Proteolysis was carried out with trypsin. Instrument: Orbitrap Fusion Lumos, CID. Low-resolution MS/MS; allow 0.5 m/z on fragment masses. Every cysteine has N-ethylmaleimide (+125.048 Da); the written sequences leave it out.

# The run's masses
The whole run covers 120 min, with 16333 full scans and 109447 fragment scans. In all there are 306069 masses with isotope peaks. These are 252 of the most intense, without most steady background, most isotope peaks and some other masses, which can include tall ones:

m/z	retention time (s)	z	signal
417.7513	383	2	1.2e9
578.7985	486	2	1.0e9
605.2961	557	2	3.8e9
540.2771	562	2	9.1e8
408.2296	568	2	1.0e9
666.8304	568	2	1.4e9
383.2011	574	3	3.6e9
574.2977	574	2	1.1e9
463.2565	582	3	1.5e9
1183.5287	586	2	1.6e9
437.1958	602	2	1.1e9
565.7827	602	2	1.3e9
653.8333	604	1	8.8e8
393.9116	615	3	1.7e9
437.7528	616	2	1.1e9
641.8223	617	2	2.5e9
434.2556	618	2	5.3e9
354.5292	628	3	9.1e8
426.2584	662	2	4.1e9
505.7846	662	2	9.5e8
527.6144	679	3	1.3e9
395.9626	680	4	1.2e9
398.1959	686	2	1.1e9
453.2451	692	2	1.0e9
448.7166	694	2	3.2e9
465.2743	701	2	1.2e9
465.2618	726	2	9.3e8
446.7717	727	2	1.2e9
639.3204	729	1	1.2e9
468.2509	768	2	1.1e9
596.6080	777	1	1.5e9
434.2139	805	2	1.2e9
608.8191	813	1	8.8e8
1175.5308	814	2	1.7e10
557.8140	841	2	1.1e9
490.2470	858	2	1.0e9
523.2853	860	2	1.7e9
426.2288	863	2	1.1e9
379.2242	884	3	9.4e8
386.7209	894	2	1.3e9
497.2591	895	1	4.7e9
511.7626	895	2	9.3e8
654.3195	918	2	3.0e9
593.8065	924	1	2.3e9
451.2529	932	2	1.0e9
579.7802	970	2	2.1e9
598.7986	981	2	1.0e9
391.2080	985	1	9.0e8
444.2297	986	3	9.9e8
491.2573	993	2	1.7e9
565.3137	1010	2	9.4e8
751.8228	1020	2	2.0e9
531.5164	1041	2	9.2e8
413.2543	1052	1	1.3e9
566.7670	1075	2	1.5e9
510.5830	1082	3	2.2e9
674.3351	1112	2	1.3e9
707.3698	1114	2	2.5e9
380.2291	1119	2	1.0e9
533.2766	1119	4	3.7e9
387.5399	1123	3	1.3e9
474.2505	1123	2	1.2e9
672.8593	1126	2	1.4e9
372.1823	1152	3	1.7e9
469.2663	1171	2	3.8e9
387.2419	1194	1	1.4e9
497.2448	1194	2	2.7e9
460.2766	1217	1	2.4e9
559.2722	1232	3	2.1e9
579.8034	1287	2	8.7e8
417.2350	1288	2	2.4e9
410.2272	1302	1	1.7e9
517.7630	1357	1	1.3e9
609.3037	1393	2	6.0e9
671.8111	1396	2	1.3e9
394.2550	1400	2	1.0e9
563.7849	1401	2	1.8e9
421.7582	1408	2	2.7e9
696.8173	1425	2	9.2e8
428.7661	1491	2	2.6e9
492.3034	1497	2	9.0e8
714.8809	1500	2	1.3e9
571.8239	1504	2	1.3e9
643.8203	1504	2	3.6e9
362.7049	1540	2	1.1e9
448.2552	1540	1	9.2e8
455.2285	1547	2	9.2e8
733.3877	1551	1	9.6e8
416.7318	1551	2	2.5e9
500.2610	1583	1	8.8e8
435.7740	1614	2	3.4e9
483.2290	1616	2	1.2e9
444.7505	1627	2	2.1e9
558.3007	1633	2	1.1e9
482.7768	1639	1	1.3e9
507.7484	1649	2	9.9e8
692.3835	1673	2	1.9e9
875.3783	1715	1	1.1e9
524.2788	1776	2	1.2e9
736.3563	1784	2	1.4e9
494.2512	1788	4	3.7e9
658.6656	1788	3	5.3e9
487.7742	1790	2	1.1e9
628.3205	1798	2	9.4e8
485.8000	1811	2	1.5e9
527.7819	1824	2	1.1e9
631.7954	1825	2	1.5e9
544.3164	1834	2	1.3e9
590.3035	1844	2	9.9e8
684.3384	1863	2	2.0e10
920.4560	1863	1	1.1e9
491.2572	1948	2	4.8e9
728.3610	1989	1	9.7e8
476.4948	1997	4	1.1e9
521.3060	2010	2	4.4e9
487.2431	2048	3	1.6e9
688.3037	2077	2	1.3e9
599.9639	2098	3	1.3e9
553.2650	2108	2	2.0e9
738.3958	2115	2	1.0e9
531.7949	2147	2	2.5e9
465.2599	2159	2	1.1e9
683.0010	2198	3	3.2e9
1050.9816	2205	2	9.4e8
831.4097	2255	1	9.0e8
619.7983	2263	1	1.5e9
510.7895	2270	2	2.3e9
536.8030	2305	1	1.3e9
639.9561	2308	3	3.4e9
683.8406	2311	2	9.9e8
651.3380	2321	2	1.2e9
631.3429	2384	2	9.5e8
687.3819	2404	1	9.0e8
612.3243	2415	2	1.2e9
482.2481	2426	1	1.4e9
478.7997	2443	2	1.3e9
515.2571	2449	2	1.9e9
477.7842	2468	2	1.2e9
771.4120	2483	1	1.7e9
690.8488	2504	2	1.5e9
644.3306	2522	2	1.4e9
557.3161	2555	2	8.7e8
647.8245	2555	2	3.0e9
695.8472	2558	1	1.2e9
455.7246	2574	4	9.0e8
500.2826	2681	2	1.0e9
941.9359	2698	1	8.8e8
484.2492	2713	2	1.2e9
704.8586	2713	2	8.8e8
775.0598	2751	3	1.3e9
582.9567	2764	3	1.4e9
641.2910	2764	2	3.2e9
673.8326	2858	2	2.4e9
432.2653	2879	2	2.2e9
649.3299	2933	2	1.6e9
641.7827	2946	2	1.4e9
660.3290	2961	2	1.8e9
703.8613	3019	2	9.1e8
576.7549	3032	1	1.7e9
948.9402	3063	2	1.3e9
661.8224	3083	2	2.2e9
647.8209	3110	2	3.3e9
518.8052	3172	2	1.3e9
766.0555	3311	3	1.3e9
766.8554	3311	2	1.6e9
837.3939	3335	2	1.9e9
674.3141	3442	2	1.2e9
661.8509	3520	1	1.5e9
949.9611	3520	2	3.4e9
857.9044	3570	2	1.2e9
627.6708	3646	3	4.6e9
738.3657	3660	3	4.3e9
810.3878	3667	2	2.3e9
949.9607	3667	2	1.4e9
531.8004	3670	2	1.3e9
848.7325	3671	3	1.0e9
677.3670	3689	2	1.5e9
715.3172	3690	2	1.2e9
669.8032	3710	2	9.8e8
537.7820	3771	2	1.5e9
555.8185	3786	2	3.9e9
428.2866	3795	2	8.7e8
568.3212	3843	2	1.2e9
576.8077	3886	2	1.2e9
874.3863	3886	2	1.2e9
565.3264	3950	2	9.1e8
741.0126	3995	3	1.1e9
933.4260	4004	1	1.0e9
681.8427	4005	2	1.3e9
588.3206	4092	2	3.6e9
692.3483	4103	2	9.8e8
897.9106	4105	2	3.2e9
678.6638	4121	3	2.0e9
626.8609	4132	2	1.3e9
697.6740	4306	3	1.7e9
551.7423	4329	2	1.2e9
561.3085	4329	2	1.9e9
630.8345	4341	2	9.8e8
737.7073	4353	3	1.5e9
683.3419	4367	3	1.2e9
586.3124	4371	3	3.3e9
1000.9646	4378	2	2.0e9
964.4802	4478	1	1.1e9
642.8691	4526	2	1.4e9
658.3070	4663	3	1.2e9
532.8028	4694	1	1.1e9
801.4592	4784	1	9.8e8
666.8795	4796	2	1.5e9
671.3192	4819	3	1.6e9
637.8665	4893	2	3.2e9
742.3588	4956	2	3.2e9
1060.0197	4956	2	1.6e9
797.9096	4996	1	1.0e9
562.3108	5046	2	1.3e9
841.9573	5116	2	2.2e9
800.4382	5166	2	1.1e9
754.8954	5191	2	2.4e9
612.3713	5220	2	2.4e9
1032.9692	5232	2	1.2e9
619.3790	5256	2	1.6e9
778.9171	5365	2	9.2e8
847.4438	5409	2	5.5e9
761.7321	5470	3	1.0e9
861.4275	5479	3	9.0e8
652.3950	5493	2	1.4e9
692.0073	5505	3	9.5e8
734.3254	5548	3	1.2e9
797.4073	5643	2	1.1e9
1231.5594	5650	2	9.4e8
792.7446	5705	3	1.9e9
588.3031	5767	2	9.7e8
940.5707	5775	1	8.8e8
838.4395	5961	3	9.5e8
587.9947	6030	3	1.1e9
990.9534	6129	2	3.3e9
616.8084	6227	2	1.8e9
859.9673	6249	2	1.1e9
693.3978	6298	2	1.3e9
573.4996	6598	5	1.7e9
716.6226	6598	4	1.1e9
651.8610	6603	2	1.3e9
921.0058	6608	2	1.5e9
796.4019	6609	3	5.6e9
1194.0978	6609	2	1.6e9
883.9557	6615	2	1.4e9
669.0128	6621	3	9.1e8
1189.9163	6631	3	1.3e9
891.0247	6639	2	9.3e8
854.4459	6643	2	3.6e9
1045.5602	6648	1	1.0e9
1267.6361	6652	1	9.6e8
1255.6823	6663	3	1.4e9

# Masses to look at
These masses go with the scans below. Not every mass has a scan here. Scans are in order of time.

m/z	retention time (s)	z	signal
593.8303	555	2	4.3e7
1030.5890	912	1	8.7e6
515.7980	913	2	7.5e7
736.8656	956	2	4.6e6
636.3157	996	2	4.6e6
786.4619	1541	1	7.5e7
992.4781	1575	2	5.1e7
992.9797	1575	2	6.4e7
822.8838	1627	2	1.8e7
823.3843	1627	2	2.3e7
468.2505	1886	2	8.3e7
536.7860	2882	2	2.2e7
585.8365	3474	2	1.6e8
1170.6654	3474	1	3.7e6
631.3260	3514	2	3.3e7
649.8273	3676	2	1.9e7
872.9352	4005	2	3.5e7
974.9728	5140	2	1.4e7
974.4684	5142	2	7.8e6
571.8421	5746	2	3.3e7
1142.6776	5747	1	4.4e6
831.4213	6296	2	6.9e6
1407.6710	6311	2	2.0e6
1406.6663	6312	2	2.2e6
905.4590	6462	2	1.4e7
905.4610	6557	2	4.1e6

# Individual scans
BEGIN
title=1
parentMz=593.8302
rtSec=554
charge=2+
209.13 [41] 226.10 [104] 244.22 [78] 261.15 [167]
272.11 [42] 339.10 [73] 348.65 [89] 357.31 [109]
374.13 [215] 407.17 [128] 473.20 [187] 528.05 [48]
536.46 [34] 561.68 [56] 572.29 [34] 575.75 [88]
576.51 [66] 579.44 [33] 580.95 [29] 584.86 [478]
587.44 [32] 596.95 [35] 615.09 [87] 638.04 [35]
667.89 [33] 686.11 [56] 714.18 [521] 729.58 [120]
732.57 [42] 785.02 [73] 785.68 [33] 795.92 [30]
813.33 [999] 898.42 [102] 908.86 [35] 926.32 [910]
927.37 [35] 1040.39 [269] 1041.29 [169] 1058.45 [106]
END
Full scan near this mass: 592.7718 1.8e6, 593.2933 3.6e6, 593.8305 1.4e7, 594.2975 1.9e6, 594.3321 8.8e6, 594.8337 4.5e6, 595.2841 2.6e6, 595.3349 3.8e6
Annotated peaks: y2 +NK (261.15), y3 +L (374.13), y4 +V (473.20), y5 +V (572.29), b2 +RD (272.11), b5 +ANA (528.05), b6 +S (615.09), b7 +V (714.18), b8 +V (813.33), b8^2 (407.17), b9 +L (926.32), b10 +N (1040.39), b7-H2O^2 (348.65), a9 or y9-NH3 (898.42), precursor-H2O^2 (584.86), b9 M+1 (927.37), b10 M+1 (1041.29)
Sequence: RDANASVVLNK [99%]

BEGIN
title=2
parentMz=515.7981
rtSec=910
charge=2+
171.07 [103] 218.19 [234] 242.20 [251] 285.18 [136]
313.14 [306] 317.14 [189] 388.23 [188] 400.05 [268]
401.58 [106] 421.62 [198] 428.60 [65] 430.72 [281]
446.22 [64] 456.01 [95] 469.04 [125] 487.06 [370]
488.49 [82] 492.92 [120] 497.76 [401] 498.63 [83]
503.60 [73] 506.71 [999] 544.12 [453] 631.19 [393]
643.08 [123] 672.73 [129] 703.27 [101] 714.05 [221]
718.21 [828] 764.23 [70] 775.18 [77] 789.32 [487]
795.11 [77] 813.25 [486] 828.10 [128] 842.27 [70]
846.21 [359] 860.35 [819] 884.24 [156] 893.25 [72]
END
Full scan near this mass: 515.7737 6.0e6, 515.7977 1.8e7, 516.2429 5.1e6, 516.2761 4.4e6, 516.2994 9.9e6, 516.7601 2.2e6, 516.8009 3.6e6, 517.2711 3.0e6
Annotated peaks: y2 +AK (218.19), y3 +V (317.14), y4 +A (388.23), y7 +SGV (631.19), y8 +S (718.21), y9 +A (789.32), y10 +A (860.35), y10^2 (430.72), b2 +GI (171.07), b3 +A (242.20), b4 +A (313.14), b5 +S (400.05), b8 +SGV (643.08), b9 +A (714.05), b10 +V (813.25), b11 +A (884.24), y10-H2O (842.27), b10-H2O (795.11), b6-H2O or y5-H2O (469.04), b6 or y5 (487.06), y6 or b7 (544.12), precursor-H2O^2 (506.71)
Sequence: GIAASSGVAVAK [99%]

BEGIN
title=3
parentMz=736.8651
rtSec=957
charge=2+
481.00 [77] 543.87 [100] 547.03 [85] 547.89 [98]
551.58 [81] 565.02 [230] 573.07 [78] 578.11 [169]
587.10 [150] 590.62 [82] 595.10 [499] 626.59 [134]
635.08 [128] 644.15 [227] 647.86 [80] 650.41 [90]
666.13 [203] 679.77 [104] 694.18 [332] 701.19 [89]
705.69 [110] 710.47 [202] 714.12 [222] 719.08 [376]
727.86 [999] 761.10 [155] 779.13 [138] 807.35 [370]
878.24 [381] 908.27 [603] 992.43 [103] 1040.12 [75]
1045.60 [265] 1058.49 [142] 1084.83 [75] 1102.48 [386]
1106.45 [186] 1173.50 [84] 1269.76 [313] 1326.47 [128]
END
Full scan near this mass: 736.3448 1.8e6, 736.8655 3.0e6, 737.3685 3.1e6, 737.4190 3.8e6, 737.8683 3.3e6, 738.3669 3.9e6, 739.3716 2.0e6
Annotated peaks: y4 (481.00), y5 +N (595.10), y6 +V (694.18), y7 +I (807.35), y8 +T (908.27), y9 +H (1045.60), y10 +G (1102.48), y10^2 (551.58), y11 +A (1173.50), y11^2 (587.10), y12^2 +N (644.15), y13^2 +A (679.77), b7 (565.02), b8 +T (666.13), b9 +I (779.13), b10 +V (878.24), b11 +N (992.43), b12 +N (1106.45), b14 +YG (1326.47), b7-H2O (547.03), b9-H2O (761.10), y5-NH3 or y11-H2O^2 (578.11), precursor-H2O^2 (727.86)
Sequence: GGANAGHTIVNNYGK [99%]

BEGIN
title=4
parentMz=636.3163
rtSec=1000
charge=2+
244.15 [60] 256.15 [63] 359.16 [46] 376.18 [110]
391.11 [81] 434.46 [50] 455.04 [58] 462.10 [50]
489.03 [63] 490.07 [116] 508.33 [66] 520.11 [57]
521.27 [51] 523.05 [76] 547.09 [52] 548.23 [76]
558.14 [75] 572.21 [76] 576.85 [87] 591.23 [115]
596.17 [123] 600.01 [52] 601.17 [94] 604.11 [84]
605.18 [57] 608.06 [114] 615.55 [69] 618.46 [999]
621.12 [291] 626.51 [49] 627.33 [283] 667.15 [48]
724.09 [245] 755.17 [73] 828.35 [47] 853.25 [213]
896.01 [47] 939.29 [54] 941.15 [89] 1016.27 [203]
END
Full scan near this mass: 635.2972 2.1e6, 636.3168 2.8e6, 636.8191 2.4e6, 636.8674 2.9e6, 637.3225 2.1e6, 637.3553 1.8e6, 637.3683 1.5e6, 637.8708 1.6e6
Annotated peaks: y3 +TQK (376.18), y5 +GY (596.17), y6 +A (667.15), y7 +G (724.09), y8 +E (853.25), y9 +Y (1016.27), y10^2 +V (558.14), b3 +VGV (256.15), b5 +YE (548.23), y3-NH3 (359.16), a4 (391.11), a5 (520.11), precursor-H2O^2 (627.33)
Sequence: VGVYEGAGYTQK [99%]

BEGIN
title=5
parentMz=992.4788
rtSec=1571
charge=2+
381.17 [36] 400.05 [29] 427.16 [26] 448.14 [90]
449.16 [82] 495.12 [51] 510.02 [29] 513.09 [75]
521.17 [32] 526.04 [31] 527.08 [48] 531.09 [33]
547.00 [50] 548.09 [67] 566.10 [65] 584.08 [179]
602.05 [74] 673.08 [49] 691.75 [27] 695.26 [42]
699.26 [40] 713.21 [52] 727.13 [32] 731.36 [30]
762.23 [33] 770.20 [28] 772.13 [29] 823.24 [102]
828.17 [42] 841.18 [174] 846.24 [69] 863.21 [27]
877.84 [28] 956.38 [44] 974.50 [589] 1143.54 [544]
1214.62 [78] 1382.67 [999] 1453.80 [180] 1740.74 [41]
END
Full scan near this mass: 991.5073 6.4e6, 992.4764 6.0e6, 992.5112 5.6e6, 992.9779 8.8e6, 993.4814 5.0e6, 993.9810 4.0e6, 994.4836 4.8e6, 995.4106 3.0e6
Annotated peaks: y11 (1143.54), y12 +A (1214.62), y14 +PA (1382.67), y14^2 (691.75), y15 +A (1453.80), y18^2 +ATE (877.84), b6 (531.09), b7 +A (602.05), b8 +P (699.26), b9 +A (770.20), b10 +A (841.18), b19 (1740.74), y4-NH3 (427.16), b6-H2O (513.09), b7-H2O (584.08), b10-H2O (823.24)
Sequence: SAAATEAPAAPAAETTEEAPK [90%]

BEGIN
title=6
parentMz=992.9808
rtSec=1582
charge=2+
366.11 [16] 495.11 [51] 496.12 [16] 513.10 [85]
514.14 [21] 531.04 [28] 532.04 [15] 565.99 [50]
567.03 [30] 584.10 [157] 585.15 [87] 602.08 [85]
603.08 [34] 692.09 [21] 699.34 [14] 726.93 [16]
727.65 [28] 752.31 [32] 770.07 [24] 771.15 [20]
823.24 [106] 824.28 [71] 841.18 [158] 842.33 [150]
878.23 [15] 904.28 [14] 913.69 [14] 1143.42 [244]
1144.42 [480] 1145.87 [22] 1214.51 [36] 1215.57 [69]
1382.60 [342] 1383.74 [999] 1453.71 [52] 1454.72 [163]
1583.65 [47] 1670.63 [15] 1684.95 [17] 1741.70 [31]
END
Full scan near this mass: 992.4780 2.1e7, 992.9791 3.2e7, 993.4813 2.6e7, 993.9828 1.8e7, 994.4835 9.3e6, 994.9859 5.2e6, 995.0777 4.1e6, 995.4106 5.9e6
Annotated peaks: y8 (904.28), y11 +PAA (1143.42), y12 +A (1214.51), y14 +PA (1382.60), y14^2 (692.09), y15 +A (1453.71), y15^2 (727.65), b6 (531.04), b7 +A (602.08), b9 +PA (770.07), b10 +A (841.18), b6-H2O (513.10), b7-H2O (584.10), b9-H2O (752.31), b10-H2O (823.24), b6-H2O M+1 (514.14), b7 M+1 (603.08), b10-H2O M+1 (824.28)
Sequence: SAAATEAPAAPAAETTEEAPK selected as M+1 [90%]

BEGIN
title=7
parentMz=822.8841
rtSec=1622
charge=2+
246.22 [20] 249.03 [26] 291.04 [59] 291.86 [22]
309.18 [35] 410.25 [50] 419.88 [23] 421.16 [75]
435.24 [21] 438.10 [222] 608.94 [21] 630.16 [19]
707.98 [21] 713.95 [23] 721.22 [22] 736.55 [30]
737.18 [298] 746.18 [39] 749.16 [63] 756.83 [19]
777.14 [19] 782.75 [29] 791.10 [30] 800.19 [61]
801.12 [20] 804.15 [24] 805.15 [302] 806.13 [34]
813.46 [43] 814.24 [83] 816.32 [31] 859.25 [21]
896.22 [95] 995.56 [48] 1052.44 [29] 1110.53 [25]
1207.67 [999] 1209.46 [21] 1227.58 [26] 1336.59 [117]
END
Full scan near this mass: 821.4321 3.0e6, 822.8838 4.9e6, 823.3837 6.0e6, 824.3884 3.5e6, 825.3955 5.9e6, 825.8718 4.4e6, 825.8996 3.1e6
Annotated peaks: y8 (896.22), y9 +V (995.56), y10 +D (1110.53), y11 +P (1207.67), y12 +E (1336.59), y13^2 +H (737.18), b3 +GNH (309.18), b4 +E (438.10), b7 +PDV (749.16), b11 (1227.58), b3-H2O (291.04), b4-NH3 (421.16), b11-H2O (1209.46), a4 (410.25)
Sequence: GNHEPDVSYVEAATR [99%]

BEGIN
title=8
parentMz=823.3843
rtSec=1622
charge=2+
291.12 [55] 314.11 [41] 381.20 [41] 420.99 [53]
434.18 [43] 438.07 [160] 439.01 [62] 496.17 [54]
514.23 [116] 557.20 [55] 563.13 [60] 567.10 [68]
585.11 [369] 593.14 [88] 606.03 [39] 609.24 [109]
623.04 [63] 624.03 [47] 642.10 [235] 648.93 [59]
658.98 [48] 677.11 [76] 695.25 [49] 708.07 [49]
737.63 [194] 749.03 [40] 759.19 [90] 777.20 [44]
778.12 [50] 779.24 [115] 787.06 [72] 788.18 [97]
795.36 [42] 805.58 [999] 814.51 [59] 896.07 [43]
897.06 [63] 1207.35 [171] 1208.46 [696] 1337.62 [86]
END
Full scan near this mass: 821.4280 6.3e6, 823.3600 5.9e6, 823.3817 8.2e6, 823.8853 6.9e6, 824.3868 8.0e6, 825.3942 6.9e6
Annotated peaks: y11 (1207.35), y13^2 +HE (737.63), b4 (438.07), b3-H2O (291.12), b4-NH3 (420.99), b4 M+1 (439.01)
Sequence: GNHEPDVSYVEAATR selected as M+1 [30%]

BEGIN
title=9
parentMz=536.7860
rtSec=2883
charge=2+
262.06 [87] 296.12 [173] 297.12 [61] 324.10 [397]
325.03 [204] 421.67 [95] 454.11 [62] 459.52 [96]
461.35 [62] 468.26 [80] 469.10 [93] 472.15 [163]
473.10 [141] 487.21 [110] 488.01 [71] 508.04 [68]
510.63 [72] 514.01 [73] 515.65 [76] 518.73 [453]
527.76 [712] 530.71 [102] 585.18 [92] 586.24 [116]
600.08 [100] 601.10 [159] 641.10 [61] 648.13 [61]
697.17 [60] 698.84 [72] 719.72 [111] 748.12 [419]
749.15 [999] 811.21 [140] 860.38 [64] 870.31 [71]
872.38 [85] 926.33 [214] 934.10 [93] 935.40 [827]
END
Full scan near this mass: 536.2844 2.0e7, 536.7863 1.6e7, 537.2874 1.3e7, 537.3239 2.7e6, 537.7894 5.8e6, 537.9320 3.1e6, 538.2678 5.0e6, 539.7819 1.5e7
Annotated peaks: y2 +DK (262.06), y4 +PL (472.15), y5 +L (585.18), y6 +Y (748.12), b2 +HW (324.10), b3 +Y (487.21), b4 +L (600.08), b5 +P (697.17), y4-H2O (454.11), b3-H2O (469.10), a2 (296.12)
Sequence: HWYLPLDK selected as M+1 [99%]

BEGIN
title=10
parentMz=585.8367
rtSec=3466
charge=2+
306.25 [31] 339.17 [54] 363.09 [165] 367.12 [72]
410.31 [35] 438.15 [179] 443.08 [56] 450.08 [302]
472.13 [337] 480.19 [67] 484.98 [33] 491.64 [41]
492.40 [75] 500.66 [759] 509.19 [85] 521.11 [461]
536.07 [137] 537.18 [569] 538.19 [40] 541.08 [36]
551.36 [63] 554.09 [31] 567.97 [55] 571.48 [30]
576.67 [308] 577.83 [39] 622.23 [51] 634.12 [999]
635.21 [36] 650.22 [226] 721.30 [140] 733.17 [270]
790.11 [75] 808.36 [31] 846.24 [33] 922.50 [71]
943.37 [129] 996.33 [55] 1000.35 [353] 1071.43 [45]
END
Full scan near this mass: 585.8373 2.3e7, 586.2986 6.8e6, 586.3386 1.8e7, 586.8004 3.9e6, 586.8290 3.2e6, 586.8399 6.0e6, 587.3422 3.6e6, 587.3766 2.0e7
Annotated peaks: y3 +GMR (363.09), y4 +S (450.08), y5 +A (521.11), y6 +I (634.12), y7 +V (733.17), y7^2 (367.12), y8 +L (846.24), y9 +P (943.37), y9^2 (472.13), y10 +G (1000.35), y10^2 (500.66), y11 +A (1071.43), y11^2 (536.07), b5 (438.15), b6 +V (537.18), b7 +I (650.22), b8 +A (721.30), b9 +S (808.36), b11 +GM (996.33), y10-H2O^2 (491.64), a6 (509.19), a7 (622.23), precursor-H2O^2 (576.67), b6 M+1 (538.19), y6 M+1 (635.21)
Sequence: VAGPLVIASGMR [99%]

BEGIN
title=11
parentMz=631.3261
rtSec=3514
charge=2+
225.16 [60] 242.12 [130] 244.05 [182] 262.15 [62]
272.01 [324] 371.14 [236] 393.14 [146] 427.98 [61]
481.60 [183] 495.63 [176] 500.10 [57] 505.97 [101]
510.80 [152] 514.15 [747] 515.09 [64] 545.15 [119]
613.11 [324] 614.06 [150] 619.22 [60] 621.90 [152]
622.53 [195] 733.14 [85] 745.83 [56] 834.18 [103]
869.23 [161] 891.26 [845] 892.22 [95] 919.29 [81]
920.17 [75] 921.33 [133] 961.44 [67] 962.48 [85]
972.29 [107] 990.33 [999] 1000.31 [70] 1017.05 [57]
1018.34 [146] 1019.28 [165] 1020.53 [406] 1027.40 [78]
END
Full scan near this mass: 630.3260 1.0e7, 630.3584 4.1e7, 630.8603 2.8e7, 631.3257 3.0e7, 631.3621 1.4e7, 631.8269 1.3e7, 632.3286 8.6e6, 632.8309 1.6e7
Annotated peaks: y2 +DK (262.15), y3 +M (393.14), y4 +I (505.97), y5 +I (619.22), y6 +N (733.14), y7 +T (834.18), y8 +G (891.26), y9 +V (990.33), y9^2 (495.63), y10^2 +V (545.15), b3 +DGV (272.01), b4 +V (371.14), b5 +G (427.98), b9 (869.23), b10 +M (1000.31), a3 or y2-H2O (244.05), y9-H2O or a10 (972.29), precursor-H2O^2 (621.90), y8 M+1 (892.22)
Sequence: DGVVGTNIIMDK [99%]

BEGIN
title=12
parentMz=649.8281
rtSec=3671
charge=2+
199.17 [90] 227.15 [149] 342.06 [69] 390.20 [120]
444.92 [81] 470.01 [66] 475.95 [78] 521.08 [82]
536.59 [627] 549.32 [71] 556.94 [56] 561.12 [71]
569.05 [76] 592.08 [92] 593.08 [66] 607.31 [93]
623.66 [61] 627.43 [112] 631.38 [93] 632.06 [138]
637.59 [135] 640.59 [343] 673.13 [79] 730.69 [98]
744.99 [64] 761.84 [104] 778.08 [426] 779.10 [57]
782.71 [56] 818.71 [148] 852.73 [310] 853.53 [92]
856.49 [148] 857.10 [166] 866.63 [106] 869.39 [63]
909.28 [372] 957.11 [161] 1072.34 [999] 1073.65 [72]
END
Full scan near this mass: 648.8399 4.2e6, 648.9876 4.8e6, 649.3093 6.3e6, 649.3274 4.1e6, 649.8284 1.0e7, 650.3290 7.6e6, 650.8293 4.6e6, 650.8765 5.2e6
Annotated peaks: y4 (475.95), y5 +M (607.31), y7 +GN (778.08), y8 +M (909.28), y9 +Y (1072.34), y9^2 (536.59), b2 +LI (227.15), b3 +Y (390.20), b4 +M (521.08), b5-NH3 (561.12), a2 (199.17), precursor-H2O^2 (640.59), y7 M+1 (779.10)
Sequence: LIYMGNMELSK [90%]

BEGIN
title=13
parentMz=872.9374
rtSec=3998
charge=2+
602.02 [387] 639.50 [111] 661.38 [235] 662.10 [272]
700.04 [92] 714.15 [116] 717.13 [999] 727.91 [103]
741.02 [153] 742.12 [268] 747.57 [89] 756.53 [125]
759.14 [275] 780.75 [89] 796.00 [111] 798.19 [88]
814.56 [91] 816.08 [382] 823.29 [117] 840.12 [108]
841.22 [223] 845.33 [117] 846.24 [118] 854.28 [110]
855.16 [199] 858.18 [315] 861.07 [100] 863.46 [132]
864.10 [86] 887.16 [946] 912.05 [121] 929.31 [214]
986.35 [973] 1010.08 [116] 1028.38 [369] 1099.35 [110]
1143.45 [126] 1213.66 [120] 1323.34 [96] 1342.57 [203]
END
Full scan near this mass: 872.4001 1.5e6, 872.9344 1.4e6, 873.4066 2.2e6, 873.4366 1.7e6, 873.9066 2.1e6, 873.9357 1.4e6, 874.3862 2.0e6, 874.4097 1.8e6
Annotated peaks: y5 (602.02), y6 +D (717.13), y7 +V (816.08), y8 +A (887.16), y9 +V (986.35), y10 +I (1099.35), y11 +N (1213.66), y12 +E (1342.57), b7 (759.14), b8 +V (858.18), b9 +A (929.31), b10 +V (1028.38), b11 +D (1143.45), y6-NH3 (700.04), y7-H2O (798.19), b7-NH3 (742.12), b8-H2O (840.12), b8-NH3 (841.22)
Sequence: TMGIENIVAVDGNQQR [99%]

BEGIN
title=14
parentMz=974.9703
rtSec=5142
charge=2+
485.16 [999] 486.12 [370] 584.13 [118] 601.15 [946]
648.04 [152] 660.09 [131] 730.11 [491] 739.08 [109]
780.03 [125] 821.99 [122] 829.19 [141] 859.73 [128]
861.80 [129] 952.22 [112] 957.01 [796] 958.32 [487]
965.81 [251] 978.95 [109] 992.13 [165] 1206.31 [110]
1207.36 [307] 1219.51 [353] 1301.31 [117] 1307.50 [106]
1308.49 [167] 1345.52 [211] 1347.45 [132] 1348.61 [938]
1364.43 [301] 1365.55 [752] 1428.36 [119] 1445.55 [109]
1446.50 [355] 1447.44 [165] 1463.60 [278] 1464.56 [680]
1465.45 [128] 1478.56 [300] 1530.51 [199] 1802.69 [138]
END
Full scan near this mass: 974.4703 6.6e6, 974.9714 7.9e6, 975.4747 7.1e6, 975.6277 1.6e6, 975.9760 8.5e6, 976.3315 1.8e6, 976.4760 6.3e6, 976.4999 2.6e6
Annotated peaks: y4 (485.16), y9 (1207.36), y10 +T (1308.49), y11 +G (1365.55), y12 +L (1478.56), b5 (584.13), b11 (1301.31), b12 +Y (1464.56), b15 +PLQ (1802.69), y11-H2O (1347.45), b12-H2O (1446.50), precursor-H2O^2 (965.81), y4 M+1 (486.12), b12 M+1 (1465.45)
Sequence: EIEVLGTCDN[+0.9840]TYPLQK [90%]

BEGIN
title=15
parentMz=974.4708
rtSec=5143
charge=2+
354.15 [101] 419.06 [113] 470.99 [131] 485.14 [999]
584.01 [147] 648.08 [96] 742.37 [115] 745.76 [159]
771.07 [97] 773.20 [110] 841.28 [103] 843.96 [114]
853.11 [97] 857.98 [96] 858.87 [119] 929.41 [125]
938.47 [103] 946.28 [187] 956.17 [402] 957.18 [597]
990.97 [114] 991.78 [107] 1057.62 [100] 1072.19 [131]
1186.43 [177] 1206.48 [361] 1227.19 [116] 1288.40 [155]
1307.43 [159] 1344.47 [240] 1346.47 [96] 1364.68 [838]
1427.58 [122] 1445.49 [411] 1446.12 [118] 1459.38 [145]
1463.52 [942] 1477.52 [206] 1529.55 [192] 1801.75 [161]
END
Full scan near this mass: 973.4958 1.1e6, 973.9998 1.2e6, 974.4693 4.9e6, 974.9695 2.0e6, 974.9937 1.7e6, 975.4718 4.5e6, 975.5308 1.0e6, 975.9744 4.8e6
Annotated peaks: y4 (485.14), y5 +Y (648.08), y9 (1206.48), y10 +T (1307.43), y11 +G (1364.68), y12 +L (1477.52), y14^2 +EV (853.11), b4 (470.99), b5 +L (584.01), b7 +GT (742.37), b12 (1463.52), b15 +PLQ (1801.75), y11-H2O (1346.47), b3-H2O (354.15), b12-H2O (1445.49)
Sequence: EIEVLGTCDNTYPLQK [99%]

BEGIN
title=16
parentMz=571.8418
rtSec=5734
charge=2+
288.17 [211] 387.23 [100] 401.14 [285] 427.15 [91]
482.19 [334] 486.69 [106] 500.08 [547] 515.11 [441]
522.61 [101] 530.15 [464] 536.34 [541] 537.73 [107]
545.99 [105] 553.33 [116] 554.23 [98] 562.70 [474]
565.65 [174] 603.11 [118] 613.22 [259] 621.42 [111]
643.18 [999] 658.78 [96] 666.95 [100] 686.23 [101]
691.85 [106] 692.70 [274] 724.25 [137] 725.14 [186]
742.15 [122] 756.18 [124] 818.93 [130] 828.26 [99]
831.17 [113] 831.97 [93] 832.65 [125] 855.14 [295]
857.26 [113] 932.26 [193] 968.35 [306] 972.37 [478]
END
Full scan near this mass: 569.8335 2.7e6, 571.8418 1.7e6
Annotated peaks: y3 +IIR (401.14), y4 +E (530.15), y5 +L (643.18), y6 +L (756.18), y7 +T (857.26), y8 +D (972.37), y8^2 (486.69), y9^2 +V (536.34), b5 (500.08), b6 +L (613.22), b7 +E (742.15), b9 +II (968.35), b7-H2O (724.25), precursor-H2O^2 (562.70)
Sequence: AVDTLLEIIR [99%]

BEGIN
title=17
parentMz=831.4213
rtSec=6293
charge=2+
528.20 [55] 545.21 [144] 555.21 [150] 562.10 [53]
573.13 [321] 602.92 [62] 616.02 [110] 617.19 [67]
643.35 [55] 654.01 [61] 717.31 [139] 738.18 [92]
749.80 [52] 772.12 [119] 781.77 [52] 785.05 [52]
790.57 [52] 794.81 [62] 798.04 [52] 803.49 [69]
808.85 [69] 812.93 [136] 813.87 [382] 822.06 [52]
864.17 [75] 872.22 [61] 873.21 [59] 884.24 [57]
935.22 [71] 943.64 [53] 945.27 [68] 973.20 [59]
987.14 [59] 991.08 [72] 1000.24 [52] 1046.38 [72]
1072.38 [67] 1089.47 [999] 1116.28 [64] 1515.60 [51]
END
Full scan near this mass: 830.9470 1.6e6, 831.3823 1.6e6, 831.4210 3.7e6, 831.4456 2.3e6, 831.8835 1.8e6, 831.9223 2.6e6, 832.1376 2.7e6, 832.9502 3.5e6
Annotated peaks: y5 (616.02), y6 +T (717.31), y7 +F (864.17), y8 +A (935.22), y10 +PG (1089.47), b6 (573.13), b10 (945.27), b11 +T (1046.38), b15 (1515.60), y10-NH3 (1072.38), b6-H2O (555.21), a6 or y10^2 (545.21)
Sequence: GVLFGVPGAFTPGCSK [90%]

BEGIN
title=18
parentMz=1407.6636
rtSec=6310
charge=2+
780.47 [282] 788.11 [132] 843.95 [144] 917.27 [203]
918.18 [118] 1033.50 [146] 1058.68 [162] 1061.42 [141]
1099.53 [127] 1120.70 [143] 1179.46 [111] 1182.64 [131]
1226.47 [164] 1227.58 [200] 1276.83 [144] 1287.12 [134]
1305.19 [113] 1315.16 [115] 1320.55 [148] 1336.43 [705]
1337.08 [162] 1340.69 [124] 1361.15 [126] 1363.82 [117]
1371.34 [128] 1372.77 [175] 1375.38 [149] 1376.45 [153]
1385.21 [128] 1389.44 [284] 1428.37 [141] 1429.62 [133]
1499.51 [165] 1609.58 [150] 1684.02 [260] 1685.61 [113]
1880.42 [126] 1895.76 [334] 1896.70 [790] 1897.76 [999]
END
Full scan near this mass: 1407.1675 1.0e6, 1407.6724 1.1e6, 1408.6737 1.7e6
Annotated peaks: y7 (780.47), y12 (1340.69), y18 (1896.70), b8 (917.27), b11-H2O (1226.47), y11 or b11-NH3 (1227.58), b8 M+1 (918.18), y18 M+1 (1897.76)
Sequence: LPSDYLVEPDN[+0.9840]AASLNSFVSSTQDSR selected as M+1 [45%] / LPSDYLVEPDNAASLNSFVSSTQDSR selected as M+2 [5%] / LPSDYLVEPDNAASLN[+0.9840]SFVSSTQDSR selected as M+1 [5%]
Deamidation and a 13C precursor both add about 1 Da.

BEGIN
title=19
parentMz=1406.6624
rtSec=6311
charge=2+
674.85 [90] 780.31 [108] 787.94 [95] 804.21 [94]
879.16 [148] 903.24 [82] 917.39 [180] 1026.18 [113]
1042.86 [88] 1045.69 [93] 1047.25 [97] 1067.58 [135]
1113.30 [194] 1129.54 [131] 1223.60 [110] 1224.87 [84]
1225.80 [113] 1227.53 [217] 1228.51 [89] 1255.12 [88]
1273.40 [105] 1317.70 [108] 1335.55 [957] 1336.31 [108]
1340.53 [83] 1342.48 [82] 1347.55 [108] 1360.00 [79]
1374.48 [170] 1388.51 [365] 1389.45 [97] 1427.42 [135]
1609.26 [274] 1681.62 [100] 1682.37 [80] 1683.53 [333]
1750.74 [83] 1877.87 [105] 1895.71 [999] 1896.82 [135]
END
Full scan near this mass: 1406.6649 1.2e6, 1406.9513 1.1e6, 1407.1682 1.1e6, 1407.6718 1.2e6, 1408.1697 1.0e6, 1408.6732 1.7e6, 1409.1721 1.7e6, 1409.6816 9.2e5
Annotated peaks: y7 (780.31), y8 +V (879.16), y9 +F (1026.18), y10 +S (1113.30), y11 +N (1227.53), y12 +L (1340.53), y13 +S (1427.42), y16 +NAA (1683.53), y18 +PD (1895.71), b8 (917.39), b10 +PD (1129.54), b16-H2O (1681.62), b16-NH3 (1682.37), y11 M+1 (1228.51), y18 M+1 (1896.82)
Sequence: LPSDYLVEPDNAASLNSFVSSTQDSR [90%]

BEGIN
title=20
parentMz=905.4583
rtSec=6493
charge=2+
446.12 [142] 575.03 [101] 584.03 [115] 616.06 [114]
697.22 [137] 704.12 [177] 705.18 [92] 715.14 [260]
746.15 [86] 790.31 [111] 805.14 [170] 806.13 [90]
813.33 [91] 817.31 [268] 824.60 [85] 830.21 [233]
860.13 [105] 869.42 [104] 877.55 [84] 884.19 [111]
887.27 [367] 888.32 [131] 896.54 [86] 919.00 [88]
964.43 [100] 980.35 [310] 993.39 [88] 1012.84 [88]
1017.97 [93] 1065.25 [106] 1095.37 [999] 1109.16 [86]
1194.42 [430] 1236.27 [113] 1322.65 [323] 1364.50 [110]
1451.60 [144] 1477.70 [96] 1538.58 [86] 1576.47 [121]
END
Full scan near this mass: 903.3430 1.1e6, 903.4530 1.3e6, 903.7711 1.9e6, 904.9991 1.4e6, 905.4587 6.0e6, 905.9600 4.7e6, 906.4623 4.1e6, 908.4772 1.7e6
Annotated peaks: y4 (446.12), y5 +E (575.03), y6 +E (704.12), y7 +L (817.31), y8 +Y (980.35), y9 +D (1095.37), y10 +V (1194.42), y11 +Q (1322.65), y12 +E (1451.60), y13 +S (1538.58), y14^2 +A (805.14), b6 (616.06), b7 +V (715.14), b8 +D (830.21), b9 +Y (993.39), b12 +LEE (1364.50), b14 +LV (1576.47), b7-H2O (697.22), precursor-H2O^2 (896.54), y6 M+1 (705.18)
Sequence: LSASEQVDYLEELVSK [99%]

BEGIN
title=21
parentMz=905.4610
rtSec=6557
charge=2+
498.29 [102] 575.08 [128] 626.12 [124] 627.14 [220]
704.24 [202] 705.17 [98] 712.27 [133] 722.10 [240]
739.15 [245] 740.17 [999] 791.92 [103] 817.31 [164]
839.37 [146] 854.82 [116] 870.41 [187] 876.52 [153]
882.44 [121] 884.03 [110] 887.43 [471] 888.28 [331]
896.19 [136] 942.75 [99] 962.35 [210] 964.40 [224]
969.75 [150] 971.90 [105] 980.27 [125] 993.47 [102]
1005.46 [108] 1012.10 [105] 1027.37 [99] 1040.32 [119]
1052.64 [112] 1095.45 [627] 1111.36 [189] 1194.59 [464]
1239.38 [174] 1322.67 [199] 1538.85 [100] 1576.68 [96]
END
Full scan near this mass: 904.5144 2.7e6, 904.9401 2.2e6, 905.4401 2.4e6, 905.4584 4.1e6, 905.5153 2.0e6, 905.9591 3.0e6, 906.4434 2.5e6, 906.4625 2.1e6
Same precursor as scan 20. Shared peaks include that scan's y5, y6, y7, y8, y9, y10, y11 and y13.
Annotated peaks: y5 (575.08), y6 +E (704.24), y7 +L (817.31), y8 +Y (980.27), y9 +D (1095.45), y10 +V (1194.59), y11 +Q (1322.67), y13 +SE (1538.85), b9 (993.47), b14 (1576.68), y8-H2O (962.35), precursor-H2O^2 (896.19), y6 M+1 (705.17)
Sequence: LSASEQVDYLEELVSK [99%]

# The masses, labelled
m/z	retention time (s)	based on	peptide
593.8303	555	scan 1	RDANASVVLNK
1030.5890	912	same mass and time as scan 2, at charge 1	GIAASSGVAVAK
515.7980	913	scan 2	GIAASSGVAVAK
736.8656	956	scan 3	GGANAGHTIVNNYGK
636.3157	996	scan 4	VGVYEGAGYTQK
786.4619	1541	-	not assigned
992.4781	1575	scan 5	SAAATEAPAAPAAETTEEAPK
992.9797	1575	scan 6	SAAATEAPAAPAAETTEEAPK selected as M+1
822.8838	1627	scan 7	GNHEPDVSYVEAATR
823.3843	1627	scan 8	GNHEPDVSYVEAATR selected as M+1 (only a guess)
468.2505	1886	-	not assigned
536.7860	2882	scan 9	HWYLPLDK selected as M+1
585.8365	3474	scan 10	VAGPLVIASGMR
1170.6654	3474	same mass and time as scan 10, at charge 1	VAGPLVIASGMR
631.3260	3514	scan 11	DGVVGTNIIMDK
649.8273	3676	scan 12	LIYMGNMELSK
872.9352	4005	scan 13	TMGIENIVAVDGNQQR
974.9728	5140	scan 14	EIEVLGTCDN[+0.9840]TYPLQK
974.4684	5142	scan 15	EIEVLGTCDNTYPLQK
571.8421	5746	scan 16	AVDTLLEIIR
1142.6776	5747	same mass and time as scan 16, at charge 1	AVDTLLEIIR
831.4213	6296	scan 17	GVLFGVPGAFTPGCSK
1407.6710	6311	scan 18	LPSDYLVEPDN[+0.9840]AASLNSFVSSTQDSR selected as M+1 (only a guess)
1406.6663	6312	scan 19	LPSDYLVEPDNAASLNSFVSSTQDSR
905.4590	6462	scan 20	LSASEQVDYLEELVSK
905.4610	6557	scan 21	LSASEQVDYLEELVSK